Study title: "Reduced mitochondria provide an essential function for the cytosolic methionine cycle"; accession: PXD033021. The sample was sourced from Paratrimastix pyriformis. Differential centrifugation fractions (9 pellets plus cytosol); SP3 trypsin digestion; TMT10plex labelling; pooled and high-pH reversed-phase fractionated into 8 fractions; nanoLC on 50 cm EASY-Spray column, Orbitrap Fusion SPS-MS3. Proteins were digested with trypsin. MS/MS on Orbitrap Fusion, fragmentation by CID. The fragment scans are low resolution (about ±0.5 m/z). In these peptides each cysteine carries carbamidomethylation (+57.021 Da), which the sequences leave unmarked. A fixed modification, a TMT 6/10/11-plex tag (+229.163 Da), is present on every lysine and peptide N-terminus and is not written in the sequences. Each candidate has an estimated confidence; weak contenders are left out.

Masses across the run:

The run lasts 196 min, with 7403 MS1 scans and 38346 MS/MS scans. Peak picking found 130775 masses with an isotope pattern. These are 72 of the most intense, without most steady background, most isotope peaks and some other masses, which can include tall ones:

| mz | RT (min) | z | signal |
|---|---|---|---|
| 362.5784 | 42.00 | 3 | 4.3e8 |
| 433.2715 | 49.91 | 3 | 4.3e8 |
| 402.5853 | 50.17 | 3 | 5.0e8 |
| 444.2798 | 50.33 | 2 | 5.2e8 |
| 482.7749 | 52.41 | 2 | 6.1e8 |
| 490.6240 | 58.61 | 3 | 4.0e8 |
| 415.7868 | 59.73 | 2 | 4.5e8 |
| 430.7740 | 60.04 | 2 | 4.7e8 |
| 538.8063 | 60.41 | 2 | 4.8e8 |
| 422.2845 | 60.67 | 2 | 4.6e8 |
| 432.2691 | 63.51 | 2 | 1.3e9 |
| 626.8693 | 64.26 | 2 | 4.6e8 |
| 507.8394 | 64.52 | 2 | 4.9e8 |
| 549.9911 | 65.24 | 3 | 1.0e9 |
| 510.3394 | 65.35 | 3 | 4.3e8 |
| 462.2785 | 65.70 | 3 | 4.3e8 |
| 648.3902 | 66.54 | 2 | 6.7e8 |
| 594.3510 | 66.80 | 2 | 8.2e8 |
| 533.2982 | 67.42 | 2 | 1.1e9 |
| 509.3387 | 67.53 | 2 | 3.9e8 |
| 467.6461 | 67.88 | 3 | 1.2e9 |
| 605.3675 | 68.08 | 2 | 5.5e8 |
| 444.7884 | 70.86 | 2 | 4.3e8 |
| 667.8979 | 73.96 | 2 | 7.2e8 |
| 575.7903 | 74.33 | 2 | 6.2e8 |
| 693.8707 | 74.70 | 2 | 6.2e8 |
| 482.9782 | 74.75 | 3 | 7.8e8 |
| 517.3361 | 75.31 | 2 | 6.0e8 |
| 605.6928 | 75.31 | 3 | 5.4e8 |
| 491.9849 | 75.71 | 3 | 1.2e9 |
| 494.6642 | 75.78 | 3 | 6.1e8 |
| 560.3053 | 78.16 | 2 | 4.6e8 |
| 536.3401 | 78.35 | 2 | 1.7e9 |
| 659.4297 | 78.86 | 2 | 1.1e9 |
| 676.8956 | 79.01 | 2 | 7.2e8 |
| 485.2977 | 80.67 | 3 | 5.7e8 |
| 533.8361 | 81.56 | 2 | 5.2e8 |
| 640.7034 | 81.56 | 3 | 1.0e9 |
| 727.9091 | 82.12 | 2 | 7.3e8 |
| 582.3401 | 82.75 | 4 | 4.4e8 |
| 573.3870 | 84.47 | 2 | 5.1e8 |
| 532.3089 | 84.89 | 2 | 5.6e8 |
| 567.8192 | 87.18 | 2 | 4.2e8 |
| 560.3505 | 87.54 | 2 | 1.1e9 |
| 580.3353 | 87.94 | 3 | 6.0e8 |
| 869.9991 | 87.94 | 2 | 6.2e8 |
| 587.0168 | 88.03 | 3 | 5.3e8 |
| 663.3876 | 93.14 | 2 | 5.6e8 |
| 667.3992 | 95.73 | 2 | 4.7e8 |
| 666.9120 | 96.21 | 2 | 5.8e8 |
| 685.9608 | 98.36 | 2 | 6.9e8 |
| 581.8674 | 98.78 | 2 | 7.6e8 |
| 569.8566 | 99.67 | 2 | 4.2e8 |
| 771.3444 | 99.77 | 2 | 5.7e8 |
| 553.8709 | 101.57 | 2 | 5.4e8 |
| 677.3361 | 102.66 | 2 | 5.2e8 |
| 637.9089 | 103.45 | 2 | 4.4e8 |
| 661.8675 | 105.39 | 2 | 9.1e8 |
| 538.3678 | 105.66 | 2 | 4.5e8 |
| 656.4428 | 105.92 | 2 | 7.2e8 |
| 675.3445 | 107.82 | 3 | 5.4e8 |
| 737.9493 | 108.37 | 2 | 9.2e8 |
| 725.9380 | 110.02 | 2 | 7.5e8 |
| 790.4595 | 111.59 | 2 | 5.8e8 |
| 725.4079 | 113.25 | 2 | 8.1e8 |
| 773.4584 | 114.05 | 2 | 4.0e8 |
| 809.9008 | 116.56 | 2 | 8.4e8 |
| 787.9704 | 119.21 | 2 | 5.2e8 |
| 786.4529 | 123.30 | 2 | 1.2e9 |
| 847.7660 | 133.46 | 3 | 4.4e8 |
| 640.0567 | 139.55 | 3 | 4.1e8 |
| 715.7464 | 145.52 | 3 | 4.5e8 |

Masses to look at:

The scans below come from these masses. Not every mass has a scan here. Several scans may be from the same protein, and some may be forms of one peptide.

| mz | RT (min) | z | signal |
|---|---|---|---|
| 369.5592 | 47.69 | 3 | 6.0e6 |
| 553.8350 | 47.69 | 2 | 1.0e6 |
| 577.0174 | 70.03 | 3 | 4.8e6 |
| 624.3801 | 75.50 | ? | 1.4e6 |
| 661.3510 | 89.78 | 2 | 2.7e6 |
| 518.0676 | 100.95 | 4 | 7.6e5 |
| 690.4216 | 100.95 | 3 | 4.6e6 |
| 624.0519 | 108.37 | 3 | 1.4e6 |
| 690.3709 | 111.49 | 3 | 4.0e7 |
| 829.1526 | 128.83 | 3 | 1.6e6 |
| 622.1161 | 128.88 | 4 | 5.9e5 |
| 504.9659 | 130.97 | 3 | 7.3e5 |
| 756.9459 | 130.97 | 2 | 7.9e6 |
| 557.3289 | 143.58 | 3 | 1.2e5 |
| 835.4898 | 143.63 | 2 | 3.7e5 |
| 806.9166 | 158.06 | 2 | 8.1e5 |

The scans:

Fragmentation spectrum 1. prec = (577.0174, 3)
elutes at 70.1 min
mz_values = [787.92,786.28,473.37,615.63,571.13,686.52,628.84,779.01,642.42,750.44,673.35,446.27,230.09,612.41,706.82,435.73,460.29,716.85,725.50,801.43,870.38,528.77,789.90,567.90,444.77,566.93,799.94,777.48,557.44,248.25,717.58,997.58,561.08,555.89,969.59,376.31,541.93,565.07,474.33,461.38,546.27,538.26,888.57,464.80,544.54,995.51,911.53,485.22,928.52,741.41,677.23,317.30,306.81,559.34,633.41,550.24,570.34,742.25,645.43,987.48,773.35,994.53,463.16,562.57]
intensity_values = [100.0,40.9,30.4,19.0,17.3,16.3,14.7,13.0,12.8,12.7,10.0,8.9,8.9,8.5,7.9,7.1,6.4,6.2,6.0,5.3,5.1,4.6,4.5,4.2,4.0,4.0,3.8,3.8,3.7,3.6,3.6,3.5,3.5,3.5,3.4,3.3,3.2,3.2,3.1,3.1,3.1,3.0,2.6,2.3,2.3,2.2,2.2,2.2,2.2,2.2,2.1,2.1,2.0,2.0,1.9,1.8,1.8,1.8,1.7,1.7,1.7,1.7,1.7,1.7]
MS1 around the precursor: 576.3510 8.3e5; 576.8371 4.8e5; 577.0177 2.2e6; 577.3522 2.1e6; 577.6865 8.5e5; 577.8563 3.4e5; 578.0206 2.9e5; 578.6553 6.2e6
Explained peaks:
| m/z | ion |
|---|---|
| 317.30 | b1 |
| 376.31 | y1 |
| 444.77 | b6^2 |
| 446.27 | b2 |
| 464.80 | y6^2 |
| 473.37 | y2 |
| 474.33 | y2 isotope |
| 546.27 | a3 |
| 571.13 | parent-H2O^3 |
| 612.41 | y3-NH3 |
| 628.84 | b9^2 |
| 642.42 | y9^2 |
| 673.35 | b4 |
| 725.50 | y4-NH3 |
| 801.43 | b5 |
| 888.57 | b6 |
| 928.52 | y6 |
| 987.48 | b7 |
Best hit: SEQVQSVLRPK - very high, 99%
Source protein: 60S ribosomal protein L4-B (PAPYR_3199, A0ABQ8UQ40)

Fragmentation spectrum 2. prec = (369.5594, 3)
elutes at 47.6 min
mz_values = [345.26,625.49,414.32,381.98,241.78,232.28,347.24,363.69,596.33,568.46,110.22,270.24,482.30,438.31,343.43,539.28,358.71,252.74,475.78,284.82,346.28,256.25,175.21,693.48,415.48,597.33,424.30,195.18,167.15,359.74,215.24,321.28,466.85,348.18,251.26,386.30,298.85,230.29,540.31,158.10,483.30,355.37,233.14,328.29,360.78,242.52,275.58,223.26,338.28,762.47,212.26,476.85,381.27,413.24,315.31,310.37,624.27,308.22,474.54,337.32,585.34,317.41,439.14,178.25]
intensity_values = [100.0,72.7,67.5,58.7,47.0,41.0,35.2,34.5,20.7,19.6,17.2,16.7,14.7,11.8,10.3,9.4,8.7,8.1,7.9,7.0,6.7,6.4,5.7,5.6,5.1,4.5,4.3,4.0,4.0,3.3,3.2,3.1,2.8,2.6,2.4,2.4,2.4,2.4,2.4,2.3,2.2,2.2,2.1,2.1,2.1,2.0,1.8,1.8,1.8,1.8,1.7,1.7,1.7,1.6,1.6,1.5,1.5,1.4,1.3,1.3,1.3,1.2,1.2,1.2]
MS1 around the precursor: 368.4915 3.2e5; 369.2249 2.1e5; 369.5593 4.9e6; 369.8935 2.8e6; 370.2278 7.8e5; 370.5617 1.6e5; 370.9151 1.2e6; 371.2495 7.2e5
Explained peaks:
| m/z | ion |
|---|---|
| 110.22 | immonium H |
| 175.21 | y1 |
| 215.24 | y2-NH3 |
| 232.28 | y2 |
| 241.78 | y4^2 |
| 270.24 | y5^2 |
| 284.82 | b4^2 |
| 298.85 | y6^2 |
| 328.29 | y3-NH3 |
| 343.43 | b1 |
| 345.26 | y3 |
| 347.24 | y7^2 |
| 363.69 | parent-H2O^3 |
| 381.98 | b6^2 |
| 386.30 | a2 |
| 414.32 | b2 |
| 415.48 | b2 isotope |
| 438.31 | b7^2 |
| 466.85 | b8^2 |
| 482.30 | y4 |
| 483.30 | y4 isotope |
| 539.28 | y5 |
| 540.31 | y5 isotope |
| 568.46 | b4 |
| 596.33 | y6 |
| 597.33 | y6 isotope |
| 625.49 | b5 |
| 693.48 | y7 |
Best hit: LAPGGHLGR - very high, 99%
Source protein: 60S ribosomal protein L4-B (PAPYR_3199, A0ABQ8UQ40)

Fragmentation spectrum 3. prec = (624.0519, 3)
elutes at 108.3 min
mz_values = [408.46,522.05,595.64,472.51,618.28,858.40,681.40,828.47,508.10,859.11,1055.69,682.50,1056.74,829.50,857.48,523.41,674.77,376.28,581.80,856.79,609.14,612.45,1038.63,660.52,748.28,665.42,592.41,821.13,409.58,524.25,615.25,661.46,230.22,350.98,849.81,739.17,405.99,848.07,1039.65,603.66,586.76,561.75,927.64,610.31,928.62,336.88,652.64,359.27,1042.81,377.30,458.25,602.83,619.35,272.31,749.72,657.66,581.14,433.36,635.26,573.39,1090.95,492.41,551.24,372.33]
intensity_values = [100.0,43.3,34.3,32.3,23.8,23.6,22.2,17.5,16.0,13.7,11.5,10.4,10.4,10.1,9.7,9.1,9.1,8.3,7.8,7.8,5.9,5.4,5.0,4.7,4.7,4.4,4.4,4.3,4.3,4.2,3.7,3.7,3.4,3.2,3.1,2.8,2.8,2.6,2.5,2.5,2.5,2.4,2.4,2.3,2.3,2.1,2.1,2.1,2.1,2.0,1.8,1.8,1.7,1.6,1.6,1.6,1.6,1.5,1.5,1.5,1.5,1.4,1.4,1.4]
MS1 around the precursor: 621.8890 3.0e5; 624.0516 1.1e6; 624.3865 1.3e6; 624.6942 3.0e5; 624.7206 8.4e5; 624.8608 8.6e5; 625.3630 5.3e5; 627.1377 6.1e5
Explained peaks:
| m/z | ion |
|---|---|
| 359.27 | y1-NH3 |
| 376.28 | y1 |
| 377.30 | y1 isotope |
| 408.46 | b3^2 |
| 472.51 | b4^2 |
| 522.05 | b5^2 |
| 523.41 | y2 |
| 524.25 | y2 isotope |
| 595.64 | b6^2 |
| 618.28 | parent-H2O^3 |
| 665.42 | b8-H2O^2 |
| 674.77 | b8^2 |
| 681.40 | y4 |
| 828.47 | y5 |
| 829.50 | y5 isotope |
| 927.64 | y6 |
| 1038.63 | y7-NH3 |
| 1039.65 | y7-NH3 isotope |
| 1042.81 | b5 |
| 1055.69 | y7 |
Best hit: KLDQVFGTFK - very high, 99%
Source protein: 60S ribosomal protein L4-B (PAPYR_3199, A0ABQ8UQ40)

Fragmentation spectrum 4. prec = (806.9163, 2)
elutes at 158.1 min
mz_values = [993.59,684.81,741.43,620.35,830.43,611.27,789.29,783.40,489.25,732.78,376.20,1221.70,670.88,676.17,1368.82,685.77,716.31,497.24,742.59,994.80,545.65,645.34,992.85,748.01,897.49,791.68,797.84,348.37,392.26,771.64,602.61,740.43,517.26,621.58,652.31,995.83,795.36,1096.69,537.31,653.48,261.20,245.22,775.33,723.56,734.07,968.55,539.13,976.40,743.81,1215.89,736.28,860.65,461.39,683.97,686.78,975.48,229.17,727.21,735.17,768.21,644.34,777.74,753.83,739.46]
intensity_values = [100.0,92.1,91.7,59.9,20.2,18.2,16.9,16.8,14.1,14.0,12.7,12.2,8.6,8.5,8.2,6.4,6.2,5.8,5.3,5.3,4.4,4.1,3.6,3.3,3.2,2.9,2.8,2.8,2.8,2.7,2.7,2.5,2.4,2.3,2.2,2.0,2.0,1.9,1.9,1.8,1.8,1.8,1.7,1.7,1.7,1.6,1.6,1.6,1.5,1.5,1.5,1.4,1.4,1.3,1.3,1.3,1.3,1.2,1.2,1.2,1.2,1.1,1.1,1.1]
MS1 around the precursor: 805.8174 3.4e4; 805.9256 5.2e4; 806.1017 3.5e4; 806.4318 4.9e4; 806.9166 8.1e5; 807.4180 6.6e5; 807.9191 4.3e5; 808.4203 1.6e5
Explained peaks:
| m/z | ion |
|---|---|
| 245.22 | y2 |
| 392.26 | y3 |
| 489.25 | a3 |
| 517.26 | b3 |
| 620.35 | y5 |
| 645.34 | b4 |
| 716.31 | b5 |
| 783.40 | y6 |
| 797.84 | parent-H2O^2 |
| 830.43 | b6 |
| 897.49 | y7 |
| 993.59 | b7 |
| 1221.70 | b9 |
| 1368.82 | b10 |
Best hit: SAEQANYPMFLL - very high, 99%
Source protein: Importin subunit beta-1 (PAPYR_1451, A0ABQ8USY4)

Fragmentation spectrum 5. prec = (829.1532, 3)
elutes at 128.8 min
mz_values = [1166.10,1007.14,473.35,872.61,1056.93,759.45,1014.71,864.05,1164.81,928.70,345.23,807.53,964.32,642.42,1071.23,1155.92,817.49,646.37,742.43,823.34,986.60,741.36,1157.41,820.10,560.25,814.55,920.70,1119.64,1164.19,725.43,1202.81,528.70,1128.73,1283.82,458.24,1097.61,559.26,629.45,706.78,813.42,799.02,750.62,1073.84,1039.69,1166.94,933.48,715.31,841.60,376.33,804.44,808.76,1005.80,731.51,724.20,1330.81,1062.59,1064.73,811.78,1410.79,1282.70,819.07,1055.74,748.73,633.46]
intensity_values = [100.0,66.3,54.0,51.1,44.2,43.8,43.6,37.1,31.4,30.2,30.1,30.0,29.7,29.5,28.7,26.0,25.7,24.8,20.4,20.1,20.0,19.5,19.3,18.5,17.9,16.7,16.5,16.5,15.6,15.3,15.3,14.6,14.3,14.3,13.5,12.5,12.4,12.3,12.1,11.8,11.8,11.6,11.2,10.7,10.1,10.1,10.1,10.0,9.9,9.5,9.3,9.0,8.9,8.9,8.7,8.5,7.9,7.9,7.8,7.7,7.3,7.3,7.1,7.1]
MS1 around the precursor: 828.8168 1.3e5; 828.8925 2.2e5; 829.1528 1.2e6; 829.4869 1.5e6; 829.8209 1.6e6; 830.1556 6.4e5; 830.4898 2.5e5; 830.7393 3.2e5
Against scan 1, this peptide measures about 756.41 Da heavier. The peaks in common include scan 1's y1, y2, y6 and y9^2. Shifted by that mass, divided by the ion's charge: that scan's b2 to 1202.81 (b9 here), b9^2 to 1007.14 (b16^2 here).
Explained peaks:
| m/z | ion |
|---|---|
| 345.23 | b1 |
| 376.33 | y1 |
| 458.24 | b2 |
| 473.35 | y2 |
| 559.26 | b3 |
| 629.45 | y3 |
| 633.46 | y9-H2O^2 |
| 642.42 | y9^2 |
| 646.37 | b4 |
| 715.31 | b11^2 |
| 731.51 | a5 |
| 750.62 | y11^2 |
| 759.45 | b5 |
| 807.53 | y12^2 |
| 841.60 | y5 |
| 864.05 | y13^2 |
| 872.61 | b14^2 or b6 |
| 920.70 | y14^2 |
| 928.70 | y6 |
| 964.32 | y15^2 |
| 986.60 | b7 |
| 1005.80 | y16-H2O^2 |
| 1007.14 | b16^2 |
| 1014.71 | y16^2 |
| 1039.69 | y7-NH3 |
| 1071.23 | y17^2 |
| 1155.92 | y8 |
| 1202.81 | b9 |
| 1283.82 | y9 |
| 1330.81 | b10 |
Best hit: DITSIINSEQVQSVLRPK - very high, 99%
Source protein: 60S ribosomal protein L4-B (PAPYR_3199, A0ABQ8UQ40)

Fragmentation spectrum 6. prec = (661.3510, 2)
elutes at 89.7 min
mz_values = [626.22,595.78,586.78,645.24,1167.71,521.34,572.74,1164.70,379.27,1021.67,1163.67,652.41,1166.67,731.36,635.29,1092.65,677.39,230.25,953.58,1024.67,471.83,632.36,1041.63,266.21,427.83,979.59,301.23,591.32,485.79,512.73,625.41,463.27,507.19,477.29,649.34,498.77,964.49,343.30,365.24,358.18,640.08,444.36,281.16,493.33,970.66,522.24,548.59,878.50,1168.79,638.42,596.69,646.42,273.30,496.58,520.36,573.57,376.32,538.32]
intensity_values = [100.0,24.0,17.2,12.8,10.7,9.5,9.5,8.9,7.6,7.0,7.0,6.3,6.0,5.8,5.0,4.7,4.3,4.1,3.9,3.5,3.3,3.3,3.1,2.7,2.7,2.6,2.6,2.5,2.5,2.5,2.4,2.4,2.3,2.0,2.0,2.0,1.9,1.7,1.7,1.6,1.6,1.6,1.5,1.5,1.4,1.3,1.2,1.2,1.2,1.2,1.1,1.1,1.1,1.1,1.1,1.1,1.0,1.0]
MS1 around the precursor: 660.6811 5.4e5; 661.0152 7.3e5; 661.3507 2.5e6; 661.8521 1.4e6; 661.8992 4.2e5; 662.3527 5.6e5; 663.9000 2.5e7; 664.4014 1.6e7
Explained peaks:
| m/z | ion |
|---|---|
| 281.16 | y2 |
| 301.23 | b1 |
| 485.79 | b7^2 |
| 521.34 | b3 |
| 522.24 | b3 isotope |
| 586.78 | b9^2 |
| 645.24 | y6 |
| 646.42 | y6 isotope |
| 652.41 | parent-H2O^2 |
| 677.39 | b4 |
| 953.58 | b7-NH3 |
| 1024.67 | b8-NH3 |
| 1041.63 | b8 |
Best hit: AGYRPPVAMM - very high, 99%
Source protein: 60S ribosomal protein L4-B (PAPYR_3199, A0ABQ8UQ40)

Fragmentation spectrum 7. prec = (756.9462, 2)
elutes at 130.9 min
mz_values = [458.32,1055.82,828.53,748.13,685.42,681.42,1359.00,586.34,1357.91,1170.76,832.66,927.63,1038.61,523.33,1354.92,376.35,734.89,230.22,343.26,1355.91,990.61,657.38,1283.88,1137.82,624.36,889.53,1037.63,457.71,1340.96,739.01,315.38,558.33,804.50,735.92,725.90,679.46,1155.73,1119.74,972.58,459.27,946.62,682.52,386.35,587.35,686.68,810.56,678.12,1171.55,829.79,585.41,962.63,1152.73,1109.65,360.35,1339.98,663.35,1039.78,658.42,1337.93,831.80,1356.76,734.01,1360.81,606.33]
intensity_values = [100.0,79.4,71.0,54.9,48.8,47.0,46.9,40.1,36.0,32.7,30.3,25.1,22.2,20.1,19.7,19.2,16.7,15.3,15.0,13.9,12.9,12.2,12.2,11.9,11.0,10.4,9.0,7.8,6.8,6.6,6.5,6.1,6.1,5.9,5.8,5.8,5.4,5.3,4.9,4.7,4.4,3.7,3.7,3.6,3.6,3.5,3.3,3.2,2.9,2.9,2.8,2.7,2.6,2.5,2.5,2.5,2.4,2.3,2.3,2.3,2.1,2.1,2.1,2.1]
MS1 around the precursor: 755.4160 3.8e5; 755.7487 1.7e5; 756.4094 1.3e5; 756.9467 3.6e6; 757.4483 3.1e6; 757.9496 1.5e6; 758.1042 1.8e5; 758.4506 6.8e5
Relative to scan 3, the neutral mass is about 357.26 Da lighter. The peaks in common include that scan's y1, y2, y4, y5, y6 and y7. Shifted by that mass: that scan's b5 to 685.42 (b4 here).
Explained peaks:
| m/z | ion |
|---|---|
| 315.38 | a1 |
| 343.26 | b1 |
| 376.35 | y1 |
| 458.32 | b2 |
| 459.27 | b2 isotope |
| 523.33 | y2 |
| 558.33 | a3 |
| 586.34 | b3 |
| 587.35 | b3 isotope |
| 606.33 | y3-H2O |
| 624.36 | y3 |
| 657.38 | a4 |
| 681.42 | y4 |
| 682.52 | y4 isotope |
| 685.42 | b4 |
| 748.13 | parent-H2O^2 |
| 804.50 | a5 |
| 810.56 | y5-H2O |
| 828.53 | y5 |
| 832.66 | b5 |
| 889.53 | b6 |
| 927.63 | y6 |
| 962.63 | a7 |
| 972.58 | b7-H2O |
| 990.61 | b7 |
| 1037.63 | y7-H2O |
| 1038.61 | y7-NH3 |
| 1039.78 | y7-NH3 isotope |
| 1055.82 | y7 |
| 1109.65 | a8 |
| 1119.74 | b8-H2O |
| 1137.82 | b8 |
| 1152.73 | y8-H2O |
| 1170.76 | y8 |
Best hit: LDQVFGTFK - very high, 99%
Source protein: 60S ribosomal protein L4-B (PAPYR_3199, A0ABQ8UQ40)

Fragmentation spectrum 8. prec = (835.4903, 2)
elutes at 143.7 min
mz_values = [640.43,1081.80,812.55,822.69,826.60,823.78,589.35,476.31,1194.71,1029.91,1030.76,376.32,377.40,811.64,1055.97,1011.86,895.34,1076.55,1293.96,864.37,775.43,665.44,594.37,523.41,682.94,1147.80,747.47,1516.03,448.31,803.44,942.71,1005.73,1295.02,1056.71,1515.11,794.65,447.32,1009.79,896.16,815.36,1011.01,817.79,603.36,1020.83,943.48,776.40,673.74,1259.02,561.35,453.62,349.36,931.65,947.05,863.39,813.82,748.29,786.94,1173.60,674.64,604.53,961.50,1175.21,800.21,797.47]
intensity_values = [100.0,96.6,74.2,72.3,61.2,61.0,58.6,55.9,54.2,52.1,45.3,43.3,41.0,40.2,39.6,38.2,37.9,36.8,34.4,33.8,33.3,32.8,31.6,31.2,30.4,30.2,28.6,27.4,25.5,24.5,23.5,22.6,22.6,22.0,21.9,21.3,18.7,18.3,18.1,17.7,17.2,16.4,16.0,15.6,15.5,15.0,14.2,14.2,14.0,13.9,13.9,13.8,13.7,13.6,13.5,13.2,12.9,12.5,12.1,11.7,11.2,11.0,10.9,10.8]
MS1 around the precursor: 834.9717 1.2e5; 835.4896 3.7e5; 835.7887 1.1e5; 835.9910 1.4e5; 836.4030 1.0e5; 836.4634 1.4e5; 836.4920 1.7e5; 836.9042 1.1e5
Explained peaks:
| m/z | ion |
|---|---|
| 349.36 | a1 |
| 376.32 | y1 |
| 448.31 | a2 or y6^2 |
| 476.31 | b2 |
| 523.41 | y2 |
| 561.35 | a3 |
| 589.35 | b3 |
| 594.37 | y3 |
| 665.44 | y4 |
| 747.47 | a4 |
| 775.43 | b4 |
| 776.40 | b4 isotope |
| 794.65 | y5 |
| 826.60 | parent-H2O^2 |
| 895.34 | y6 |
| 896.16 | y6 isotope |
| 1005.73 | b6 |
| 1076.55 | b7 |
| 1081.80 | y7 |
| 1147.80 | b8 |
| 1194.71 | y8 |
| 1293.96 | y9 |
| 1295.02 | y9 isotope |
Best hit: FVIWTEAAFK - very high, 99%
Source protein: 60S ribosomal protein L4-B (PAPYR_3199, A0ABQ8UQ40)

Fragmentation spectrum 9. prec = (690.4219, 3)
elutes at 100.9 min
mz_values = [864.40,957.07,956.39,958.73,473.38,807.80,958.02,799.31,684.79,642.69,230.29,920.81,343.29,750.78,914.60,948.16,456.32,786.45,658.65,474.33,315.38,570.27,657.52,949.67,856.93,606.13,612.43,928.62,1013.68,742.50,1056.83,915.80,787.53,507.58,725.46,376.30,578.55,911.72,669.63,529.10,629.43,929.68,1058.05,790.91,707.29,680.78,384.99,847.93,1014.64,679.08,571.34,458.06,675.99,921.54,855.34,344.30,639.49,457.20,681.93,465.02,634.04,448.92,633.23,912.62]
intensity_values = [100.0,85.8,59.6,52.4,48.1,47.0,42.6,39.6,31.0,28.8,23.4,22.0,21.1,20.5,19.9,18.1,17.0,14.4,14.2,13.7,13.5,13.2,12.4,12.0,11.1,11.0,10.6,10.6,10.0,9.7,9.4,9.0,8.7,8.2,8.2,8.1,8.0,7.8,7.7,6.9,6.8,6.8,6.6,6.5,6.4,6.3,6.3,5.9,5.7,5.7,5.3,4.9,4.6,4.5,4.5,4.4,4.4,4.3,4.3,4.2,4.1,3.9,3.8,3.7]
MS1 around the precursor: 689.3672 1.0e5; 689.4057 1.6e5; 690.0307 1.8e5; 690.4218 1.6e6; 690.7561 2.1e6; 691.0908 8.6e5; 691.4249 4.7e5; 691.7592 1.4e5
Compared with scan 1, the neutral mass is about 340.21 Da heavier. The peaks in common include that scan's y1, y2, y6, y6^2 and y9^2. Shifted by that mass, divided by the ion's charge: scan 1's b1 to 657.52 (b4 here), b2 to 786.45 (b5 here), b4 to 1013.68 (b7 here), b9^2 to 799.31 (b12^2 here).
Explained peaks:
| m/z | ion |
|---|---|
| 315.38 | a1 or y3^2 |
| 343.29 | b1 |
| 376.30 | y1 |
| 456.32 | b2 or y2-NH3 |
| 465.02 | y6^2 |
| 473.38 | y2 |
| 474.33 | y2 isotope |
| 507.58 | b7^2 |
| 529.10 | y7^2 |
| 570.27 | b3 |
| 578.55 | y8^2 |
| 606.13 | b9-H2O^2 |
| 612.43 | y3-NH3 |
| 629.43 | y3 |
| 639.49 | b4-H2O |
| 642.69 | y9^2 |
| 657.52 | b4 |
| 684.79 | parent-H2O^3 |
| 707.29 | y10^2 |
| 725.46 | y4-NH3 |
| 742.50 | y4 |
| 750.78 | y11^2 |
| 786.45 | b5 |
| 787.53 | b5 isotope |
| 799.31 | b12^2 |
| 807.80 | y12^2 |
| 864.40 | y13^2 |
| 911.72 | y6-NH3 |
| 912.62 | y6-NH3 isotope |
| 914.60 | b6 |
| 928.62 | y6 |
| 929.68 | y6 isotope |
| 1013.68 | b7 |
| 1014.64 | b7 isotope |
| 1056.83 | y7 |
Best hit: IINSEQVQSVLRPK - very high, 99%
Source protein: 60S ribosomal protein L4-B (PAPYR_3199, A0ABQ8UQ40)

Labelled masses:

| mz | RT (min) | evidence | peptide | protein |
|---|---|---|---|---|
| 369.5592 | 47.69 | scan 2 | LAPGGHLGR | 60S ribosomal protein L4-B (A0ABQ8UQ40) |
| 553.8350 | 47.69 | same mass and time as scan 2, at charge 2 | LAPGGHLGR | 60S ribosomal protein L4-B (A0ABQ8UQ40) |
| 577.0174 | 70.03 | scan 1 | SEQVQSVLRPK | 60S ribosomal protein L4-B (A0ABQ8UQ40) |
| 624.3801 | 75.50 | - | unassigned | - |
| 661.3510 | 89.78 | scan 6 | AGYRPPVAMM | 60S ribosomal protein L4-B (A0ABQ8UQ40) |
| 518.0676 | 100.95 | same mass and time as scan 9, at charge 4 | IINSEQVQSVLRPK | 60S ribosomal protein L4-B (A0ABQ8UQ40) |
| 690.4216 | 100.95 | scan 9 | IINSEQVQSVLRPK | 60S ribosomal protein L4-B (A0ABQ8UQ40) |
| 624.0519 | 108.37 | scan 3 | KLDQVFGTFK | 60S ribosomal protein L4-B (A0ABQ8UQ40) |
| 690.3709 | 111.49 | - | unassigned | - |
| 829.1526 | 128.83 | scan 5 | DITSIINSEQVQSVLRPK | 60S ribosomal protein L4-B (A0ABQ8UQ40) |
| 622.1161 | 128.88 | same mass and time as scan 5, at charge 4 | DITSIINSEQVQSVLRPK | 60S ribosomal protein L4-B (A0ABQ8UQ40) |
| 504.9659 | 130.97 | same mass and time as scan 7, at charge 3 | LDQVFGTFK | 60S ribosomal protein L4-B (A0ABQ8UQ40) |
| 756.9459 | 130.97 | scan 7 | LDQVFGTFK | 60S ribosomal protein L4-B (A0ABQ8UQ40) |
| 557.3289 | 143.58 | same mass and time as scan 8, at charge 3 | FVIWTEAAFK | 60S ribosomal protein L4-B (A0ABQ8UQ40) |
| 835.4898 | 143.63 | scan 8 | FVIWTEAAFK | 60S ribosomal protein L4-B (A0ABQ8UQ40) |
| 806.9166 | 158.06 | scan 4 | SAEQANYPMFLL | Importin subunit beta-1 (A0ABQ8USY4) |

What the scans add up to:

- Scans 1, 2, 3, 5, 6, 7, 8 and 9: 8 peptides of 60S ribosomal protein L4-B (PAPYR_3199, A0ABQ8UQ40). These scans cover residues 826-854, 861-870 and 874-891 of its 936 residues.